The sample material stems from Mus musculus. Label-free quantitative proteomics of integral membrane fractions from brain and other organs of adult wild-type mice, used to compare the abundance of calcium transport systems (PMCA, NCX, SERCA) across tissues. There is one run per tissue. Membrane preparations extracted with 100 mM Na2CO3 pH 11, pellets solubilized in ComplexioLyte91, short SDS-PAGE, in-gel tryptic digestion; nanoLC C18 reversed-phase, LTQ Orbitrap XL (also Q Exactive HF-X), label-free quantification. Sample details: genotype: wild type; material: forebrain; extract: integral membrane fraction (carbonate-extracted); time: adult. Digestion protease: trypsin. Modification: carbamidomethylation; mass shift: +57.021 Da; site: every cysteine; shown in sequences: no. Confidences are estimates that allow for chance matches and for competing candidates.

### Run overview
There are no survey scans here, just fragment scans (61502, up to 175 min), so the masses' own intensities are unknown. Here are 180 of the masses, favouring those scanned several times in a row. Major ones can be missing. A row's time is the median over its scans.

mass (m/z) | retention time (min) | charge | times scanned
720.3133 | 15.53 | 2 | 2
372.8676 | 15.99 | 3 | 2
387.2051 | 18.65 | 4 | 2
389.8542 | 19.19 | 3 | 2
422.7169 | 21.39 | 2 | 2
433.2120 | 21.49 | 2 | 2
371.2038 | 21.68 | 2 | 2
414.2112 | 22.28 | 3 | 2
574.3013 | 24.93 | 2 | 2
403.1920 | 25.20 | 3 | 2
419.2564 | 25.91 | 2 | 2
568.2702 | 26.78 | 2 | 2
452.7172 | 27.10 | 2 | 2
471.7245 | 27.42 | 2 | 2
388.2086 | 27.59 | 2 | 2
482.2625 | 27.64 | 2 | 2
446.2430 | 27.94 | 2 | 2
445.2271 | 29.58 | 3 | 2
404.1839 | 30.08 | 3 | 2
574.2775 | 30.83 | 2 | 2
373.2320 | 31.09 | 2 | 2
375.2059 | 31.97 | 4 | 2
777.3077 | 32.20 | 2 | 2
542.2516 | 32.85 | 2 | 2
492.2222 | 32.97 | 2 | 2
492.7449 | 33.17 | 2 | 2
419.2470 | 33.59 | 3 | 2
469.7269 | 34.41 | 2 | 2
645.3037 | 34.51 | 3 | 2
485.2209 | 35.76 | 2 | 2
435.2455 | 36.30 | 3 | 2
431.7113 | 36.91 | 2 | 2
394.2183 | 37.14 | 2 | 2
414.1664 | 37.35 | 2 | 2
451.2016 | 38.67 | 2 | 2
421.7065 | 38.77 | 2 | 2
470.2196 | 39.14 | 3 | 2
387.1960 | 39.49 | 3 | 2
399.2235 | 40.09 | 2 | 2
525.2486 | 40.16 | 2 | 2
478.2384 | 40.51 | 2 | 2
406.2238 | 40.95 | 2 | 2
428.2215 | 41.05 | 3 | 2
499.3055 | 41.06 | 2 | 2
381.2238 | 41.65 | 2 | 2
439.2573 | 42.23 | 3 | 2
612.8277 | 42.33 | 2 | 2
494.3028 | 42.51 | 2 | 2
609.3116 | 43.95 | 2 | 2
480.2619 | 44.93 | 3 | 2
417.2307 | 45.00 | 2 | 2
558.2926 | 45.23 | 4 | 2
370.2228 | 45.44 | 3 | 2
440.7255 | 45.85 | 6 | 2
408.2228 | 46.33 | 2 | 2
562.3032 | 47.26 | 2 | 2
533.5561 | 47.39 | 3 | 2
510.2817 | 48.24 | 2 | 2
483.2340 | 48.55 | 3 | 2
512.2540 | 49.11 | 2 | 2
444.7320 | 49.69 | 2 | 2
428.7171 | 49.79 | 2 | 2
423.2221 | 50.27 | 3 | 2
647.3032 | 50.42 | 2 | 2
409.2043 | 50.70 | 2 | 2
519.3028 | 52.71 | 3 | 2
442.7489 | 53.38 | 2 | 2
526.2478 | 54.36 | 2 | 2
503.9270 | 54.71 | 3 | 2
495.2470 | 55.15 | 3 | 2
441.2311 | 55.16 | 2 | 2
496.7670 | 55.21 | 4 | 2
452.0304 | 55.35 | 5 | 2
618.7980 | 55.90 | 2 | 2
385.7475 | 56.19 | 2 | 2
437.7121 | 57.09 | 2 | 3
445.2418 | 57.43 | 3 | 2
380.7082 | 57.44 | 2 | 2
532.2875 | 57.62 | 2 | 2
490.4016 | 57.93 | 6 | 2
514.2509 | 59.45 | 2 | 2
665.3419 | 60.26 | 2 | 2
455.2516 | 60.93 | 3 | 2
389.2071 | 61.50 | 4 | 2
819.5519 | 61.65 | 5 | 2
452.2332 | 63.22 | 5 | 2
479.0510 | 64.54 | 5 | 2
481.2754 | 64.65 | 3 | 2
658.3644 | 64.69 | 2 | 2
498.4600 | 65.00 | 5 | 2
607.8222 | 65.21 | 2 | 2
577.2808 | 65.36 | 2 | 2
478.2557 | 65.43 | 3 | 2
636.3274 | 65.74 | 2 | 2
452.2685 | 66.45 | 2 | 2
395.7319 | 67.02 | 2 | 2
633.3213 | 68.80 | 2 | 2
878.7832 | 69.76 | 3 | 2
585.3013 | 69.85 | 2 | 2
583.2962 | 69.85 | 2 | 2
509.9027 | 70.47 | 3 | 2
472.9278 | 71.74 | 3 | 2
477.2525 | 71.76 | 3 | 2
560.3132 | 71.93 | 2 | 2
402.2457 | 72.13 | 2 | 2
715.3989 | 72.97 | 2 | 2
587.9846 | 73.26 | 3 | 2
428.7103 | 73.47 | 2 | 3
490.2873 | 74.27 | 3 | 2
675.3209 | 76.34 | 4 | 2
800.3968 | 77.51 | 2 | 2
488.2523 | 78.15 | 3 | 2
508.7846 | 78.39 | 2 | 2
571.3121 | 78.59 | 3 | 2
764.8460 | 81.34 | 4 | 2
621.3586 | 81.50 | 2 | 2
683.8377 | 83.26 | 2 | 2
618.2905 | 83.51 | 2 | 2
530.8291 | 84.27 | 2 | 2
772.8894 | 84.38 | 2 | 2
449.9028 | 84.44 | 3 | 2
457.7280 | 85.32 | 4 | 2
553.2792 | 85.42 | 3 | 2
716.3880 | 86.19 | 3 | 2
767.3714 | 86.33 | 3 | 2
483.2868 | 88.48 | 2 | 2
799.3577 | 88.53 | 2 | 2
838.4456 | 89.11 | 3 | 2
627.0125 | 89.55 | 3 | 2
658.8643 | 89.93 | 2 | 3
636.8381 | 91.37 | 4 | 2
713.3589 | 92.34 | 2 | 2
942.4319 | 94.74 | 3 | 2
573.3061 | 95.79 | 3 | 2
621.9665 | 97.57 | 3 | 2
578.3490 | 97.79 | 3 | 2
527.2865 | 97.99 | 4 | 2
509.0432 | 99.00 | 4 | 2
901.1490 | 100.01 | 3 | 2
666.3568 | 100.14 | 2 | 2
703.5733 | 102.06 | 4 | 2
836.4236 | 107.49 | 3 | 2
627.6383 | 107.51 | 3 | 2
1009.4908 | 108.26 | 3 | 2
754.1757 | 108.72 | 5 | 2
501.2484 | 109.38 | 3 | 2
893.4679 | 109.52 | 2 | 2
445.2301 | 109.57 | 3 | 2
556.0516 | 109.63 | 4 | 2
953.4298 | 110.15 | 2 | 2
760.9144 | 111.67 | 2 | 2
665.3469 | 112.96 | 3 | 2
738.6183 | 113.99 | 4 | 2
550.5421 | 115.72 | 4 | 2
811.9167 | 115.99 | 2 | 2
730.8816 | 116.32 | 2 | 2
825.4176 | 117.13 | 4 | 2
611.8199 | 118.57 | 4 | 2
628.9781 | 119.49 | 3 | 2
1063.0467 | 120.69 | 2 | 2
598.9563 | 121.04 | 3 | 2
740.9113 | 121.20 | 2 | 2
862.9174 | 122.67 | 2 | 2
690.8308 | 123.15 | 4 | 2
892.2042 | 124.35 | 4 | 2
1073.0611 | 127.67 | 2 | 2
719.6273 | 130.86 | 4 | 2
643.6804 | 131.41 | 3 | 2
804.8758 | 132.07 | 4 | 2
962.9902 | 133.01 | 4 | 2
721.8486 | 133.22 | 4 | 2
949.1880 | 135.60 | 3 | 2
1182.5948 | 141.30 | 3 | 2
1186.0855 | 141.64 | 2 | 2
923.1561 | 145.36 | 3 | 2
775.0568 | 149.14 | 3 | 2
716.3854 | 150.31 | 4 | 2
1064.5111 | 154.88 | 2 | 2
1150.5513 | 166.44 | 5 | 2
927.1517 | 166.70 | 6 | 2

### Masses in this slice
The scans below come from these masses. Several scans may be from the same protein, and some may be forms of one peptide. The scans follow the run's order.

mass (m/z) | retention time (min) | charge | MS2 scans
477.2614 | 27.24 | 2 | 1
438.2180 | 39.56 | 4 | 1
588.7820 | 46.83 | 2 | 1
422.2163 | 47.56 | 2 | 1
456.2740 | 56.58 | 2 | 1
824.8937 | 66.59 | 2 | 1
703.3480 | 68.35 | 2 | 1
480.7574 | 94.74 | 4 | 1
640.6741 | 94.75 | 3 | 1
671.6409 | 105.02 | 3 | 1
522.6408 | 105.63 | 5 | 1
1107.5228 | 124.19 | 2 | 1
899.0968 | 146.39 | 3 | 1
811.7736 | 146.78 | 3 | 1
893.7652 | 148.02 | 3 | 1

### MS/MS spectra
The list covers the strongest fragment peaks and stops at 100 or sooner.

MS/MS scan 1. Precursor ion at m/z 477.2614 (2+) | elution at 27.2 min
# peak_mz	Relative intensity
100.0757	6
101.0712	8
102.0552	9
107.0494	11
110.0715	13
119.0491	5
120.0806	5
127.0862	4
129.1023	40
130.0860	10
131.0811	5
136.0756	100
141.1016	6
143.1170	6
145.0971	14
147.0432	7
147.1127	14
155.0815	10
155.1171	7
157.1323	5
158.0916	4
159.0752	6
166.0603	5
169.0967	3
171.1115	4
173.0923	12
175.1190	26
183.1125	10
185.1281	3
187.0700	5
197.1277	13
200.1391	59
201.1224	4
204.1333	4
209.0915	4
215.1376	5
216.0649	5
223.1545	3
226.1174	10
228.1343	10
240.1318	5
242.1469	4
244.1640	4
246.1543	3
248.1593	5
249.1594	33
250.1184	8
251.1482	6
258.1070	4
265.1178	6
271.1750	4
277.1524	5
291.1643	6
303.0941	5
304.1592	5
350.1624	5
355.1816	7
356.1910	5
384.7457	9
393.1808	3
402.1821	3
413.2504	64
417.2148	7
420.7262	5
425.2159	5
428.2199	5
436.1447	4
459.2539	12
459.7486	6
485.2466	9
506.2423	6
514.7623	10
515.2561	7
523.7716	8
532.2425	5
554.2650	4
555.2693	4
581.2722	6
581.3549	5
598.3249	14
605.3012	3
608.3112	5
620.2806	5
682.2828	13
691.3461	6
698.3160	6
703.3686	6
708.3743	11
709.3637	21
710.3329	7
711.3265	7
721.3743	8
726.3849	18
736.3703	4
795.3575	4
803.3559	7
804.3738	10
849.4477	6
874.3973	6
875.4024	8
Assigned peaks: 147.11 is y1, 204.13 is y2, 291.16 is y3, 428.22 is y4, 485.25 is y5, 598.32 is y6, 726.38 is y7, 228.13 is b2, 356.19 is b3, 129.10 is y1-H2O, 130.09 is y1-NH3, 708.37 is y7-H2O, 709.36 is y7-NH3, 355.18 is y7-NH3(2+), 200.14 is a2, 101.07 is imm(Q), 110.07 is imm(H)
Sequence: NIQLGHSGK
Confidence: 0.99
Competing matches: none
From: Contactin-6 (Cntn6, Q9JMB8)

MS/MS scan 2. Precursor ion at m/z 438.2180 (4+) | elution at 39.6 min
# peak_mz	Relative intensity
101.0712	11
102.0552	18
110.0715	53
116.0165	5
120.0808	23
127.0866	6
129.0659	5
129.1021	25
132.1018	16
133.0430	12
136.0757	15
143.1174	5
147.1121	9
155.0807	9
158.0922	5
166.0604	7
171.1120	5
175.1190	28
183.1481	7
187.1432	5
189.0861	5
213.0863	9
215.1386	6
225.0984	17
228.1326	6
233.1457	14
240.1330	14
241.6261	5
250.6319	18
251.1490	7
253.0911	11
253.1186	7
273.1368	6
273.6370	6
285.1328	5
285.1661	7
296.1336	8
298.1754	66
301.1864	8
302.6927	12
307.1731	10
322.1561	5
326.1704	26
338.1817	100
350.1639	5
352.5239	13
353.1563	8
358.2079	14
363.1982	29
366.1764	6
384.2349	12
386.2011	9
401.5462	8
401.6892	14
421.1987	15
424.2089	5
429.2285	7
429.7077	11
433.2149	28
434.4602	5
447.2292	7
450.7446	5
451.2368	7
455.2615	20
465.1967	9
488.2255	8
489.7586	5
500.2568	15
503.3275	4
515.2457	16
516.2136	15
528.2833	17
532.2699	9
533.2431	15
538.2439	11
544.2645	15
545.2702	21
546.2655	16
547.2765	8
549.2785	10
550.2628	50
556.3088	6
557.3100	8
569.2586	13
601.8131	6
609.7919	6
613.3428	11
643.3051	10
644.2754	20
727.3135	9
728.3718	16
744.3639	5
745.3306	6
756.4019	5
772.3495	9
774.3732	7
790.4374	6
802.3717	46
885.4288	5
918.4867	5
Assigned peaks: 175.12 is y1, 363.20 is y3, 500.26 is y4, 250.63 is y4(2+), 613.34 is y5, 307.17 is y5(2+), 918.49 is y8, 601.81 is y10(2+), 401.55 is y10(3+), 533.24 is b9(2+), 158.09 is y1-NH3, 241.63 is y4-H2O(2+), 450.74 is y8-H2O(2+), 451.24 is y8-NH3(2+), 802.37 is y14-NH3(2+), 338.18 is IHS internal, 102.06 is imm(E), 110.07 is imm(H), 120.08 is imm(F)
Sequence: KSEDSHFFSAIHSTR via the M+1 peak
Confidence: 0.90
Competing matches: none
From: Phosphorylase b kinase regulatory subunit alpha, liver isoform (Phka2, Q8BWJ3)

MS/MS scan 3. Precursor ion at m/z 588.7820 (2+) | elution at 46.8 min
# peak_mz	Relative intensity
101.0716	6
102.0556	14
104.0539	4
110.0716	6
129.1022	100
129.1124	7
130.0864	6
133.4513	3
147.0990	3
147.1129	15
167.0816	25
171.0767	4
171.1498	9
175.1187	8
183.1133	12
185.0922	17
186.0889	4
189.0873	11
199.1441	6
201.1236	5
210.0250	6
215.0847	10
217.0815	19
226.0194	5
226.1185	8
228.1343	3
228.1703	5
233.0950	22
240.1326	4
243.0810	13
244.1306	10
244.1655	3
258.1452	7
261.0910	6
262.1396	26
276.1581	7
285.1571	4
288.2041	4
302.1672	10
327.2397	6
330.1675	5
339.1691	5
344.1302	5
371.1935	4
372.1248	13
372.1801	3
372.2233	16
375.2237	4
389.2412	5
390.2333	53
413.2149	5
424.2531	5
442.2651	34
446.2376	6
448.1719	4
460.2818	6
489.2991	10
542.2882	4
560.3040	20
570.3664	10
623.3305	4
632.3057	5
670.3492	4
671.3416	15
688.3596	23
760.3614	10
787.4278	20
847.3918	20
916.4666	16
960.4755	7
Assigned peaks: 147.11 is y1, 276.16 is y2, 375.22 is y3, 560.30 is y5, 688.36 is y6, 787.43 is y7, 916.47 is y8, 261.09 is b2, 129.10 is y1-H2O, 130.09 is y1-NH3, 258.15 is y2-H2O, 542.29 is y5-H2O, 670.35 is y6-H2O, 671.34 is y6-NH3, 243.08 is b2-H2O, 372.12 is b3-H2O, 102.06 is a1, 233.10 is a2, 285.16 is ANV internal, 413.21 is VQAN internal, 101.07 is imm(Q), 104.05 is imm(M)
Sequence: EMEVQANVEK
Confidence: 0.99
Competing matches: none
From: Plexin-A1 (Plxna1, P70206)

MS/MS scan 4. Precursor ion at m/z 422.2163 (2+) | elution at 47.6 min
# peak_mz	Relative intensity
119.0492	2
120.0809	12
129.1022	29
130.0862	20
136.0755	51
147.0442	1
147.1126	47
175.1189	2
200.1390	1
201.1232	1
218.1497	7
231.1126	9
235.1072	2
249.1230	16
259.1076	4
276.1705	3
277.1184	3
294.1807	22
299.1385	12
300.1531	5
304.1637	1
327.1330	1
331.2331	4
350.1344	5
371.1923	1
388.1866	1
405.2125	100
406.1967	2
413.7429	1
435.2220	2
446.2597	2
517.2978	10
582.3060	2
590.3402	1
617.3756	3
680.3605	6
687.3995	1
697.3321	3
Assigned peaks: 147.11 is y1, 218.15 is y2, 331.23 is y3, 446.26 is y4, 517.30 is y5, 680.36 is y6, 327.13 is b2, 129.10 is y1-H2O, 130.09 is y1-NH3, 200.14 is y2-H2O, 201.12 is y2-NH3, 299.14 is a2, 235.11 is YA internal, 300.15 is ADI internal, 350.13 is YAD internal, 371.19 is ADIA internal, 136.08 is imm(Y)
Sequence: YYADIAK
Confidence: 0.99
Competing matches: none
From: Plexin-A1 (Plxna1, P70206) (or a close relative)

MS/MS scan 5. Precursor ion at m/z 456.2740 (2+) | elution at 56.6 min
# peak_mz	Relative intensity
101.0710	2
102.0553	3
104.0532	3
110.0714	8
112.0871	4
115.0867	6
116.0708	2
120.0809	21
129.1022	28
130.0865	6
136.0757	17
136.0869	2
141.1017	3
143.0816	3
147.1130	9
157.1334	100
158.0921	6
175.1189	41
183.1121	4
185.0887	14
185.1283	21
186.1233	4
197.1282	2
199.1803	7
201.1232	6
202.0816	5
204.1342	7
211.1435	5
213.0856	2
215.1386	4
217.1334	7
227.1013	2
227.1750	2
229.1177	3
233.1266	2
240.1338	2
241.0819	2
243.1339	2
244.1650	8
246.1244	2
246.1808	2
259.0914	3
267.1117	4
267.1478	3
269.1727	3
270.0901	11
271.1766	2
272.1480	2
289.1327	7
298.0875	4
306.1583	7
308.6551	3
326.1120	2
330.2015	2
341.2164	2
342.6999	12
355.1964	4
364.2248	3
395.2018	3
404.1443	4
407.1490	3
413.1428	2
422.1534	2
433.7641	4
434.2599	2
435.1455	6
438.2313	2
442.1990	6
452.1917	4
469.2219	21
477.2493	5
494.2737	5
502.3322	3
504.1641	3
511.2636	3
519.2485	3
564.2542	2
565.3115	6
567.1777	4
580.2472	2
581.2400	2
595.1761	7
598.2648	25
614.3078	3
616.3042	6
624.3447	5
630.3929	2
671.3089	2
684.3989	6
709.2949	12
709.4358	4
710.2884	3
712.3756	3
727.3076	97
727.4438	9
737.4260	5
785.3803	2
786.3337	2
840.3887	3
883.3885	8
Assigned peaks: 175.12 is y1, 502.33 is y4, 630.39 is y5, 727.44 is y6, 364.22 is y6(2+), 511.26 is b4, 624.34 is b5, 737.43 is b6, 158.09 is y1-NH3, 271.18 is y2-NH3, 709.44 is y6-H2O, 101.07 is imm(Q), 112.09 is imm(R-NH3)
Sequence: (+27.99)-RPQTLLR
Confidence: 0.35
Competing matches: none
From: Synaptogyrin-3 (Syngr3, Q8R191), if the peptide is right

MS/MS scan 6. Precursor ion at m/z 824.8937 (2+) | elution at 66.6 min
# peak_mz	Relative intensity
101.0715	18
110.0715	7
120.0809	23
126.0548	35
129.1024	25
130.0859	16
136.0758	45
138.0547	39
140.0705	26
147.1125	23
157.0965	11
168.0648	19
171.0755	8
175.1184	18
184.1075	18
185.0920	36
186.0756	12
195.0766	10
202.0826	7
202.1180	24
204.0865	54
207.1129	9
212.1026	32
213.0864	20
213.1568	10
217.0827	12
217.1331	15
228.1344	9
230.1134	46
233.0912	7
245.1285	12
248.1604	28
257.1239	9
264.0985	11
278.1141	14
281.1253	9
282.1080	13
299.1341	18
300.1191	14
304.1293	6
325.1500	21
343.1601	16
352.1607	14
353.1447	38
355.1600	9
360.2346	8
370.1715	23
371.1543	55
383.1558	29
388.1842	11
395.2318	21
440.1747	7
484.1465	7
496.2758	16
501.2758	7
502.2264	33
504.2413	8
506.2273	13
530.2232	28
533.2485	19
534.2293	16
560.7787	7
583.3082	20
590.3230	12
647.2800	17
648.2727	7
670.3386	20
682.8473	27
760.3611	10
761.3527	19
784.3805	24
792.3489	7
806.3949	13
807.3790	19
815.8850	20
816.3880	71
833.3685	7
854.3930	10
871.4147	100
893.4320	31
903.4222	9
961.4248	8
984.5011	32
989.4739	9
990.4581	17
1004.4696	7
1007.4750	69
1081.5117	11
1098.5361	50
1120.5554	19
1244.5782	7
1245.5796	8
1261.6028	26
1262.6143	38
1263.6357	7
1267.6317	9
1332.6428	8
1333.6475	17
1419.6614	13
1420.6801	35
Assigned peaks: 147.11 is y1, 248.16 is y2, 395.23 is y3, 496.28 is y4, 583.31 is y5, 670.34 is y6, 784.38 is y7, 871.41 is y8, 984.50 is y9, 1098.54 is y10, 1261.60 is y11, 1332.64 is y12, 1419.66 is y13, 230.11 is b2, 388.18 is b4, 129.10 is y1-H2O, 130.09 is y1-NH3, 854.39 is y8-NH3, 1081.51 is y10-NH3, 1244.58 is y11-NH3, 212.10 is b2-H2O, 213.09 is b2-NH3, 299.13 is b3-H2O, 300.12 is b3-NH3, 370.17 is b4-H2O, 371.15 is b4-NH3, 647.28 is b6-H2O, 760.36 is b7-H2O, 761.35 is b7-NH3, 101.07 is a1, 202.12 is a2, 815.89 is p-H2O(2+), 816.39 is p-NH3(2+), 202.08 is SN internal, 228.13 is NI internal, 278.11 is YN internal, 120.08 is imm(F), 136.08 is imm(Y), 1245.58 is y11-NH3 iso1, 1262.61 is y11 iso1
Sequence: QTSAYNISNSSTFTK
Confidence: 0.99
Competing matches: none
From: Plexin-A1 (Plxna1, P70206)

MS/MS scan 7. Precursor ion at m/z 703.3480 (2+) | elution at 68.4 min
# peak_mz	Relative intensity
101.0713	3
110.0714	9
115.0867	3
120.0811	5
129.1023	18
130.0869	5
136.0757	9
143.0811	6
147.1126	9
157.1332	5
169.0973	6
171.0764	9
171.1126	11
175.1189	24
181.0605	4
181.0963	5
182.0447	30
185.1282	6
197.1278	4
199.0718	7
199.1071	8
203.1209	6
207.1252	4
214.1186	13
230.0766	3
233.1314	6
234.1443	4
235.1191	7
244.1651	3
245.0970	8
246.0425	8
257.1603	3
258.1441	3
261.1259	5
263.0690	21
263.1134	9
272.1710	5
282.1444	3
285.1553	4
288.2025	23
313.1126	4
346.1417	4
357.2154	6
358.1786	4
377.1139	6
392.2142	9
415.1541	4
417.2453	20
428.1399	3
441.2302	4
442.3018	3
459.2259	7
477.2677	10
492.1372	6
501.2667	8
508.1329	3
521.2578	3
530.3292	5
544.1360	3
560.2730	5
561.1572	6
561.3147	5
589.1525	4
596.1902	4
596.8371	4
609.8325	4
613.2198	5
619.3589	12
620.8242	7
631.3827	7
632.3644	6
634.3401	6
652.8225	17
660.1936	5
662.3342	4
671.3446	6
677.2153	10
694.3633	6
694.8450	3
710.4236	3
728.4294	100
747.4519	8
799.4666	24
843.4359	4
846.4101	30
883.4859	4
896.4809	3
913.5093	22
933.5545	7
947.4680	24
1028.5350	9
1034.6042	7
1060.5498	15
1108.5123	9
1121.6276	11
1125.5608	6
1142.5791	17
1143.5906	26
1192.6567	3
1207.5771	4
Assigned peaks: 147.11 is y1, 392.21 is y4, 521.26 is y5, 634.34 is y6, 947.47 is y9, 1060.55 is y10, 1207.58 is y11, 652.82 is y12(2+), 199.11 is b2, 346.14 is b3, 459.23 is b4, 560.27 is b5, 129.10 is y1-H2O, 130.09 is y1-NH3, 1143.59 is y11-CH4SO, 620.82 is y12-CH4SO(2+), 181.10 is b2-H2O, 282.14 is b3-CH4SO, 171.11 is a2, 671.34 is p-CH4SO(2+)
Sequence: TPM(+15.99)ITPDLESGTK
Confidence: 0.99
Competing matches: none
From: Plexin-A1 (Plxna1, P70206)

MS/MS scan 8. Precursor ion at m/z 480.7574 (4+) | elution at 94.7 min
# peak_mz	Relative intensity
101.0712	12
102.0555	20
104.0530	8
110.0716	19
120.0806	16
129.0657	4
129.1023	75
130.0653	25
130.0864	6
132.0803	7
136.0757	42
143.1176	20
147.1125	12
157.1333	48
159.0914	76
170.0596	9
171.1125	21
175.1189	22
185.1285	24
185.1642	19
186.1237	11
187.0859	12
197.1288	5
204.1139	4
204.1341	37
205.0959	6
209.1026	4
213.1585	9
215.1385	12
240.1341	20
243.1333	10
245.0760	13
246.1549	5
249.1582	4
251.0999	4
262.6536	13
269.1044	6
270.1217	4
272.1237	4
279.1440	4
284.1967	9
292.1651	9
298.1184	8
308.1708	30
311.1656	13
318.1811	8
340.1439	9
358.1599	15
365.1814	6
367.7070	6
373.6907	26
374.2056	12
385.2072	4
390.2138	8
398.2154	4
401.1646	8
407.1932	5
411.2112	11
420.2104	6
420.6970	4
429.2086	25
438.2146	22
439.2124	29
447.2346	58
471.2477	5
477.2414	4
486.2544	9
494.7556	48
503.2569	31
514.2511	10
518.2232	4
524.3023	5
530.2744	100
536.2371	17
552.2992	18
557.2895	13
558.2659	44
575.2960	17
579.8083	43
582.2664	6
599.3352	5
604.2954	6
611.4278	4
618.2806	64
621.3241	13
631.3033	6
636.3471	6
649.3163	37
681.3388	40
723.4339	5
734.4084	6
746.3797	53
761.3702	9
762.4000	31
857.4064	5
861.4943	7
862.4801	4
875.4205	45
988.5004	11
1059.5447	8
Assigned peaks: 175.12 is y1, 246.15 is y2, 503.26 is y4, 618.28 is y5, 746.38 is y6, 373.69 is y6(2+), 875.42 is y7, 438.21 is y7(2+), 988.50 is y8, 494.76 is y8(2+), 1059.54 is y9, 530.27 is y9(2+), 579.81 is y10(2+), 636.35 is y11(2+), 292.17 is b2, 407.19 is b3, 536.24 is b4, 649.32 is b5, 762.40 is b6, 365.18 is y6-NH3(2+), 857.41 is y7-H2O, 429.21 is y7-H2O(2+), 518.22 is b4-H2O, 631.30 is b5-H2O, 621.32 is a5, 734.41 is a6, 284.20 is LVA internal, 358.16 is DEI internal, 471.25 is DEIL internal, 486.25 is KDEI internal, 101.07 is imm(Q), 102.06 is imm(E), 136.08 is imm(Y)
Sequence: YKDEILVALEKDEQAR
Confidence: 0.99
Competing matches: none
From: Plexin-A1 (Plxna1, P70206)
Probable co-eluting peptide: VAHMIEWQGWGK [z=3] - 147.11 is y1, 171.11 is b2, 204.13 is y2, 308.17 is b3, 390.21 is y3, 439.21 is b4, 447.23 is y4, 552.30 is b5, 575.30 is y5, 681.34 is b6, 761.37 is y6

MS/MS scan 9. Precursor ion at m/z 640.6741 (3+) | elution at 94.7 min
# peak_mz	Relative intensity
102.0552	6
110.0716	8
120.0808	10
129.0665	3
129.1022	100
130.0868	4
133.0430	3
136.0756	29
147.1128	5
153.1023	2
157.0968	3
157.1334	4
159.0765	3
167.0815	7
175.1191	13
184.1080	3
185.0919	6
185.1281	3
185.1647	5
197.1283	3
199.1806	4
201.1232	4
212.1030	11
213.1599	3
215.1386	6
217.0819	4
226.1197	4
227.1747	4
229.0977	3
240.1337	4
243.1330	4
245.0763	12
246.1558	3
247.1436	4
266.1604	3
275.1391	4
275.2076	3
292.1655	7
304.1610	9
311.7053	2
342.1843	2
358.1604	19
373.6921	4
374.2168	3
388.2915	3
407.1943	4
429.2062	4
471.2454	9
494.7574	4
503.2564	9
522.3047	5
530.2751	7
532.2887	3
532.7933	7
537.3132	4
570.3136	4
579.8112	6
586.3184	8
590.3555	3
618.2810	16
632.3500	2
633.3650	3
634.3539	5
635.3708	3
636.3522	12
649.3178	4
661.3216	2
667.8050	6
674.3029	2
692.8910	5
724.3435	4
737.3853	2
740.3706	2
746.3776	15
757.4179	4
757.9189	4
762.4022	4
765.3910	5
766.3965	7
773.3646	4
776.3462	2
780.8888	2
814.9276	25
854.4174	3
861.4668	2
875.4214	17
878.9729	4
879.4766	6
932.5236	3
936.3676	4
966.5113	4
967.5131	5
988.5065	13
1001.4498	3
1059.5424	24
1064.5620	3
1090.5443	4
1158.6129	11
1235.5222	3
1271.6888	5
The same neutral mass as scan 8, in a different charge state and at about the same time. Recurring here: that scan's y6(2+), y7, y8, y8(2+), y9, y9(2+), y10(2+) and y11(2+).
Assigned peaks: 175.12 is y1, 246.16 is y2, 374.22 is y3, 503.26 is y4, 618.28 is y5, 746.38 is y6, 373.69 is y6(2+), 875.42 is y7, 988.51 is y8, 494.76 is y8(2+), 1059.54 is y9, 530.28 is y9(2+), 1158.61 is y10, 579.81 is y10(2+), 1271.69 is y11, 636.35 is y11(2+), 692.89 is y12(2+), 757.42 is y13(2+), 814.93 is y14(2+), 878.97 is y15(2+), 586.32 is y15(3+), 292.17 is b2, 407.19 is b3, 649.32 is b5, 762.40 is b6, 861.47 is b7, 429.21 is y7-H2O(2+), 275.14 is b2-NH3, 765.39 is b13-NH3(2+), 358.16 is DEI internal, 471.25 is DEIL internal, 102.06 is imm(E), 136.08 is imm(Y), 757.92 is y13(2+) iso1, 879.48 is y15(2+) iso1
Sequence: YKDEILVALEKDEQAR
Confidence: 0.99
Competing matches: none
From: Plexin-A1 (Plxna1, P70206)
Probable co-eluting peptide: VKDTDDVPMILVGNKCDLEDER [z=4] - 304.16 is y2, 674.30 is b6, 773.36 is b7, 776.35 is y6, 936.37 is y7

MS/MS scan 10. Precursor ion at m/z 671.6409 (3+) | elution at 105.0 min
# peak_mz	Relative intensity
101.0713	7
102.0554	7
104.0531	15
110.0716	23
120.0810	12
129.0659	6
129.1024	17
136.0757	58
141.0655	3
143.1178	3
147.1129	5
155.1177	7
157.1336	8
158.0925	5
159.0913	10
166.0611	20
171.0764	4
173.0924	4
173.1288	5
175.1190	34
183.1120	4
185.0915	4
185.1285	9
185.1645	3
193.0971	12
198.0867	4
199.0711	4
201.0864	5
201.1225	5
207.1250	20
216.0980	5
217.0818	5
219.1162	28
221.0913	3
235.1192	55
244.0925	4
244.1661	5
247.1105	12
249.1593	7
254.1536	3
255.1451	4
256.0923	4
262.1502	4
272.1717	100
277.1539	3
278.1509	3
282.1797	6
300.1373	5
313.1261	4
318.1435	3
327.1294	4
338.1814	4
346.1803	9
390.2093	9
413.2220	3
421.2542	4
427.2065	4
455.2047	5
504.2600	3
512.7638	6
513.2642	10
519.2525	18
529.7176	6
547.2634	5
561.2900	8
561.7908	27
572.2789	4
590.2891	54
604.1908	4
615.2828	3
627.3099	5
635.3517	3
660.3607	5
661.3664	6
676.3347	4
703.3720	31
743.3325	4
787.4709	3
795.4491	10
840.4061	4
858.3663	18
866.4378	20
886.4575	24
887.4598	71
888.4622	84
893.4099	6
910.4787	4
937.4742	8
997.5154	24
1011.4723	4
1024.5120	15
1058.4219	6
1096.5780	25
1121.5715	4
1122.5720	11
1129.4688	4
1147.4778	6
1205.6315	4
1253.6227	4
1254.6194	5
Assigned peaks: 175.12 is y1, 262.15 is y2, 390.21 is y3, 519.25 is y4, 590.29 is y5, 703.37 is y6, 866.44 is y7, 937.47 is y8, 1024.51 is y9, 300.14 is b3, 413.22 is b4, 615.28 is b6, 743.33 is b7, 858.37 is b8, 1147.48 is b11, 158.09 is y1-NH3, 572.28 is y5-H2O, 1058.42 is b10-H2O, 1129.47 is b11-H2O, 282.18 is PAI internal, 101.07 is imm(Q), 102.06 is imm(E), 104.05 is imm(M), 136.08 is imm(Y)
Sequence: MPAISDQDMSAYLAEQSR
Confidence: 0.99
Competing matches: none
From: Plexin-A1 (Plxna1, P70206)

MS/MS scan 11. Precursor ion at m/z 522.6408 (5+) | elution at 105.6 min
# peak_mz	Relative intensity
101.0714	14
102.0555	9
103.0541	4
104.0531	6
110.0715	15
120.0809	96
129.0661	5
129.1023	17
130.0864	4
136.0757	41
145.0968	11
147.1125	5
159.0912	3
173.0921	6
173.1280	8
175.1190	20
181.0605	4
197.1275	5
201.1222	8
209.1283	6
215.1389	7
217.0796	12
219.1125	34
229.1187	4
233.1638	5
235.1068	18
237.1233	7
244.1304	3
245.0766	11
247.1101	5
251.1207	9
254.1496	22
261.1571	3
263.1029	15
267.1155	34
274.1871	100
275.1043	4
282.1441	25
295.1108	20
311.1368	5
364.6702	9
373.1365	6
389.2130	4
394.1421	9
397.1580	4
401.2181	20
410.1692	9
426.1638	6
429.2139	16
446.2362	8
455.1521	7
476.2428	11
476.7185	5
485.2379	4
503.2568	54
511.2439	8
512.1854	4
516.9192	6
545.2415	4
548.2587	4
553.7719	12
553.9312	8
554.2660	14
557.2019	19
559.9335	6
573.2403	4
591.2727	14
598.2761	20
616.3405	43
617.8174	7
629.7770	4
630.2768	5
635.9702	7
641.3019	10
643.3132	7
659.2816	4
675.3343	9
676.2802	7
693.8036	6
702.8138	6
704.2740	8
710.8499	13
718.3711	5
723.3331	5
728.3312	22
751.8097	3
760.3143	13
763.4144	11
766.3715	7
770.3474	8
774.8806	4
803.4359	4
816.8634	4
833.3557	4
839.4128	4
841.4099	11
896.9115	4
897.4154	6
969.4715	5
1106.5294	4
Assigned peaks: 175.12 is y1, 274.19 is y2, 389.21 is y3, 476.24 is y4, 591.27 is y5, 728.33 is y6, 364.67 is y6(2+), 841.41 is y7, 969.47 is y8, 485.24 is y8(2+), 1106.53 is y9, 553.77 is y9(2+), 617.82 is y10(2+), 675.33 is y11(2+), 710.85 is y12(2+), 774.88 is y13(2+), 516.92 is y13(3+), 559.93 is y14(3+), 896.91 is y15(2+), 598.28 is y15(3+), 635.97 is y16(3+), 723.33 is y18(3+), 295.11 is b2, 557.20 is b4, 704.27 is b5, 476.72 is y8-NH3(2+), 766.37 is y13-NH3(2+), 267.12 is a2, 676.28 is a5, 201.12 is LD-CO internal, 217.08 is DE-CO internal, 229.12 is LD internal, 233.16 is FL-CO internal, 235.11 is FD-CO internal, 244.13 is DK internal, 245.08 is DE internal, 261.16 is FL internal, 263.10 is FD internal, 373.14 is DEQ internal, 394.14 is MFD internal, 410.17 is FDF internal, 455.15 is HDSD internal, 101.07 is imm(Q), 102.06 is imm(E), 104.05 is imm(M), 110.07 is imm(H), 120.08 is imm(F), 136.08 is imm(Y), 897.42 is y15(2+) iso1
Sequence: YMFDFLDEQADKHQIHDSDVR
Confidence: 0.99
Competing matches: none
From: Plexin-A1 (Plxna1, P70206)

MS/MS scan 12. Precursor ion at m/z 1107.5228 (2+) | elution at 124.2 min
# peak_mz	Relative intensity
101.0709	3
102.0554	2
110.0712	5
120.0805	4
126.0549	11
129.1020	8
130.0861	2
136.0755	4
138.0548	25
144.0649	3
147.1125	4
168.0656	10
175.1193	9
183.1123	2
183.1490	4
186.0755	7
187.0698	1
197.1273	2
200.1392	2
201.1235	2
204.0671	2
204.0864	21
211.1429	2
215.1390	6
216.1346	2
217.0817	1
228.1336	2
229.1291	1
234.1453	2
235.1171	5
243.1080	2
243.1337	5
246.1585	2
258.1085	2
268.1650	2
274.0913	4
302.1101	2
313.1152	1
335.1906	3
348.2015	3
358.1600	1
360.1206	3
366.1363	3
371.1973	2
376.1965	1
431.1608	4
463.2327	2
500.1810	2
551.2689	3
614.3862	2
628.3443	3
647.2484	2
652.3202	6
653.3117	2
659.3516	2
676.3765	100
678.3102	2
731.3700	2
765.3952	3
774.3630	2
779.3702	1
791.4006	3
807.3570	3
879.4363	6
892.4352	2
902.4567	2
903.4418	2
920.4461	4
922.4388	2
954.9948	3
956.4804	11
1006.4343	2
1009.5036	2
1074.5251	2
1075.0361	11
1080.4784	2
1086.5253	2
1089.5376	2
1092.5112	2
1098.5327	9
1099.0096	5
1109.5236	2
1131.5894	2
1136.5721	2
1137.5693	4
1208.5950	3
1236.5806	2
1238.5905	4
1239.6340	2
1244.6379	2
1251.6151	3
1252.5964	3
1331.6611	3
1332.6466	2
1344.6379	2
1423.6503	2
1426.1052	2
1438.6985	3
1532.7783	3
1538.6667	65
Assigned peaks: 175.12 is y1, 246.16 is y2, 676.38 is y6, 791.40 is y7, 1009.50 is y9, 1137.57 is y11, 1208.60 is y12, 892.44 is y18(2+), 956.48 is y20(2+), 360.12 is b3, 431.16 is b4, 1006.43 is b10, 1423.65 is b15, 1538.67 is b16, 229.13 is y2-NH3, 376.20 is y3-NH3, 463.23 is y4-NH3, 659.35 is y6-NH3, 774.36 is y7-NH3, 920.45 is y8-H2O, 1532.78 is y16-NH3, 500.18 is b5-H2O, 647.25 is b6-H2O, 1098.53 is p-H2O(2+), 1099.01 is p-NH3(2+), 187.07 is EG internal, 197.13 is PV internal, 258.11 is EGA internal, 102.06 is imm(E), 120.08 is imm(F)
Sequence: (+42.01)-MEGASFGAGRAGAAFDPVSFAR
Confidence: 0.90
Competing matches: none
From: Synaptogyrin-3 (Syngr3, Q8R191)

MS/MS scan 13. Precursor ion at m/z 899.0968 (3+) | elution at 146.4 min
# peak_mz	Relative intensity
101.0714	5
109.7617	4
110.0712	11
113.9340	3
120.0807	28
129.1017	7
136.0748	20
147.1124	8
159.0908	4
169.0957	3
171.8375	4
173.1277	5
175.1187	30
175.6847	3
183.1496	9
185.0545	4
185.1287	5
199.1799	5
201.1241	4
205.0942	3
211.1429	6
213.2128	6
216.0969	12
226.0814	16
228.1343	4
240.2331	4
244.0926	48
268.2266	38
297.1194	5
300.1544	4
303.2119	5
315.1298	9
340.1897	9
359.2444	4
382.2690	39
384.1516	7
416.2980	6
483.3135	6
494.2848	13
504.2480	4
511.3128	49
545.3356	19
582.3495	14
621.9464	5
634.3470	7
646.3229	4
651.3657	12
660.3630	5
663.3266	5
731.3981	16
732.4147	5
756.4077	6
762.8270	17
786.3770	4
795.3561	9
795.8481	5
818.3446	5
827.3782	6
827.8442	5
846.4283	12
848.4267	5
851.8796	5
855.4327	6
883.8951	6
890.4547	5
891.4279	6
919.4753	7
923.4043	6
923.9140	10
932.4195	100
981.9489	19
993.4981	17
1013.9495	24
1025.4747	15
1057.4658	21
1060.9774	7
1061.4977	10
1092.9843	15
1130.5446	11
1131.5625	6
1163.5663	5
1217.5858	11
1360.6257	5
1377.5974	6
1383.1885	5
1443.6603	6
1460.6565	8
Assigned peaks: 175.12 is y1, 303.21 is y2, 416.30 is y3, 545.34 is y4, 660.36 is y5, 731.40 is y6, 846.43 is y7, 993.50 is y8, 1130.54 is y9, 1217.59 is y10, 1377.60 is y11, 762.83 is y12(2+), 883.90 is y14(2+), 932.42 is y15(2+), 1013.95 is y16(2+), 1057.47 is y17(2+), 1092.98 is y18(2+), 268.23 is b1, 382.27 is b2, 511.31 is b3, 582.35 is b4, 851.88 is b13(2+), 818.34 is y13-H2O(2+), 923.40 is y15-H2O(2+), 923.91 is y15-NH3(2+), 981.95 is y16-CH4SO(2+), 494.28 is b3-NH3, 651.37 is b5-H2O, 1460.66 is b11-H2O, 240.23 is a1, 483.31 is a3, 183.15 is PL-CO internal, 211.14 is PL internal, 216.10 is NE-CO internal, 226.08 is NE-H2O internal, 244.09 is NE internal, 297.12 is NEA-H2O internal, 315.13 is NEA internal, 110.07 is imm(H), 120.08 is imm(F), 136.07 is imm(Y)
Sequence: (+210.20)-GNEASYPLEM(+15.99)CSHFDADEIKR
Confidence: 0.90
Competing matches: none
From: Calcineurin subunit B type 1 (Ppp3r1, Q63810)

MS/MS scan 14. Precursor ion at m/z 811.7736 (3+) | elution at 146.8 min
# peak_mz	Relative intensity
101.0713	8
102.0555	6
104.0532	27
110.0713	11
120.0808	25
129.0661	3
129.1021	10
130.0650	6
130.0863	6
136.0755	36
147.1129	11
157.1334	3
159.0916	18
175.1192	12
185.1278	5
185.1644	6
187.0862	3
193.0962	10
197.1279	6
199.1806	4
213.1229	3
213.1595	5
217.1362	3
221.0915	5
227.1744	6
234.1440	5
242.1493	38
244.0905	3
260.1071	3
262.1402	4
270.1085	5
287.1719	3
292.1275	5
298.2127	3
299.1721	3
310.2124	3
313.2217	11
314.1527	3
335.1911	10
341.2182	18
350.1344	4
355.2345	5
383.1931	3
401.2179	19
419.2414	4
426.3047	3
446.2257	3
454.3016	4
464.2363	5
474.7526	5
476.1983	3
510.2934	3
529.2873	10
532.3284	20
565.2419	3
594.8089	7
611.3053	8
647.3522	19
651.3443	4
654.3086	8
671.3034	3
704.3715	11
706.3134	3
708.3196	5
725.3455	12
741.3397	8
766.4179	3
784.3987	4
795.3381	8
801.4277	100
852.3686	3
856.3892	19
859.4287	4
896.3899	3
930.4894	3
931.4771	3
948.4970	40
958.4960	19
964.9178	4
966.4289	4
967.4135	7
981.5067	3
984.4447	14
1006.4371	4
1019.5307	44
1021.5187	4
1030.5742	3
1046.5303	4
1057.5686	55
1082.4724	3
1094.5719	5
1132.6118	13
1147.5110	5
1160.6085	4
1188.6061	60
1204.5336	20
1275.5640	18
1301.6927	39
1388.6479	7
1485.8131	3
Assigned peaks: -
Sequence: unknown
Part of the spectrum fits: GALVLGYEGWLAGYQMNFETSK [z=3] - 129.07 is b2, 147.11 is y1, 234.14 is y2, 242.15 is b3, 335.19 is y3, 341.22 is b4, 454.30 is b5, 464.24 is y4, 611.31 is y5, 725.35 is y6, 856.39 is y7, 984.44 is y8, 1046.53 is b10, 1147.51 is y9, 1204.53 is y10, 1275.56 is y11, 1388.65 is y12

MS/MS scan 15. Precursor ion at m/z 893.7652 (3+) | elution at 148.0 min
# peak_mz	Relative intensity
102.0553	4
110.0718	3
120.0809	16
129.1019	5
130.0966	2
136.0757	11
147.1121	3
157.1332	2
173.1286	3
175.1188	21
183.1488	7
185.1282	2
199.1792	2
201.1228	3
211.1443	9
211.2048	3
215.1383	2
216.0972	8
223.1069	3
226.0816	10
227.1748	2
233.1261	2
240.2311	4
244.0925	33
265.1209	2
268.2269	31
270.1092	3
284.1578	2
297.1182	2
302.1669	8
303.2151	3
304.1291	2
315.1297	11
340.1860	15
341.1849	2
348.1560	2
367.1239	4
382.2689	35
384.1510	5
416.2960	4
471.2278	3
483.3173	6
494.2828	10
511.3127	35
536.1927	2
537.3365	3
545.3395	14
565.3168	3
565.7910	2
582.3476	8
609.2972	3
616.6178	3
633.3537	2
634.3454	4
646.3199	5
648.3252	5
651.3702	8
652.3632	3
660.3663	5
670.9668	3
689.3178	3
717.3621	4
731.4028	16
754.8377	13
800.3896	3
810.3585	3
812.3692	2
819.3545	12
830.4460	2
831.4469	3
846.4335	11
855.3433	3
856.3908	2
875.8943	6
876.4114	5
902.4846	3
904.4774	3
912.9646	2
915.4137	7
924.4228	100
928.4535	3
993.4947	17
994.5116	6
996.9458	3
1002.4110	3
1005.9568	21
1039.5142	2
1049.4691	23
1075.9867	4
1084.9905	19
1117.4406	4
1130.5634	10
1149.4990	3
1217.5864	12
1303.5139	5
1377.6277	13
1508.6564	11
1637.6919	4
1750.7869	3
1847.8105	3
Compared with scan 13, the neutral mass is about 15.99 Da lighter. Shared peaks include scan 13's y4, y5, y6, y7, y8, y9, y10 and y11. Moved by the same mass, divided by the ion's charge: scan 13's y12(2+) to 754.84, y14(2+) to 875.89, y15(2+) to 924.42, y16(2+) to 1005.96, y17(2+) to 1049.47.
Assigned peaks: 175.12 is y1, 303.22 is y2, 416.30 is y3, 545.34 is y4, 660.37 is y5, 731.40 is y6, 846.43 is y7, 993.49 is y8, 1130.56 is y9, 1217.59 is y10, 609.30 is y10(2+), 1377.63 is y11, 689.32 is y11(2+), 1508.66 is y12, 754.84 is y12(2+), 1637.69 is y13, 819.35 is y13(2+), 1750.79 is y14, 875.89 is y14(2+), 924.42 is y15(2+), 1005.96 is y16(2+), 1049.47 is y17(2+), 1084.99 is y18(2+), 1149.50 is y19(2+), 268.23 is b1, 382.27 is b2, 511.31 is b3, 582.35 is b4, 810.36 is y13-H2O(2+), 915.41 is y15-H2O(2+), 996.95 is y16-H2O(2+), 1075.99 is y18-H2O(2+), 494.28 is b3-NH3, 565.32 is b4-NH3, 651.37 is b5-H2O, 652.36 is b5-NH3, 240.23 is a1, 483.32 is a3, 183.15 is PL-CO internal, 211.14 is PL internal, 216.10 is NE-CO internal, 226.08 is NE-H2O internal, 244.09 is NE internal, 297.12 is NEA-H2O internal, 315.13 is NEA internal, 340.19 is PLE internal, 348.16 is SYP internal, 471.23 is PLEM internal, 102.06 is imm(E), 110.07 is imm(H), 120.08 is imm(F), 136.08 is imm(Y)
Sequence: (+210.20)-GNEASYPLEMCSHFDADEIKR
Confidence: 0.90
Competing matches: none
From: Calcineurin subunit B type 1 (Ppp3r1, Q63810)

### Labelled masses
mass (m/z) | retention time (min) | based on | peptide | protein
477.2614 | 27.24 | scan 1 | NIQLGHSGK | Cntn6
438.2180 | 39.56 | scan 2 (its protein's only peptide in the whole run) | KSEDSHFFSAIHSTR via the M+1 peak | Phka2 (rests on one peptide)
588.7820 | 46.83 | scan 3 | EMEVQANVEK | Plxna1
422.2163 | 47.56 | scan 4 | YYADIAK | Plxna1 (or a close relative)
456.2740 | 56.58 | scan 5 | (+27.99)-RPQTLLR (only a guess) | Syngr3, if the peptide is right
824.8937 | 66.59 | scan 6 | QTSAYNISNSSTFTK | Plxna1
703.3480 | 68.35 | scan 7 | TPM(+15.99)ITPDLESGTK | Plxna1
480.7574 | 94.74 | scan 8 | YKDEILVALEKDEQAR | Plxna1
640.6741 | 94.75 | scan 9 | YKDEILVALEKDEQAR | Plxna1
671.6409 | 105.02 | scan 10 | MPAISDQDMSAYLAEQSR | Plxna1
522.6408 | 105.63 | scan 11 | YMFDFLDEQADKHQIHDSDVR | Plxna1
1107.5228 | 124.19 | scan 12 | (+42.01)-MEGASFGAGRAGAAFDPVSFAR | Syngr3
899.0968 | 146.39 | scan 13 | (+210.20)-GNEASYPLEM(+15.99)CSHFDADEIKR | Ppp3r1
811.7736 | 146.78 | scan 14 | not assigned | -
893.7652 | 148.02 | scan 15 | (+210.20)-GNEASYPLEMCSHFDADEIKR | Ppp3r1

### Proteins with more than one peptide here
- Scans 3, 4, 6, 7, 8, 9, 10 and 11: 7 peptides of Plexin-A1 (Plxna1, P70206). These scans cover residues 1342-1351, 1602-1616, 1638-1650, 1715-1735, 1814-1838 and 1860-1875 of its 1894 residues. 1 of the peptides could also come from a close relative.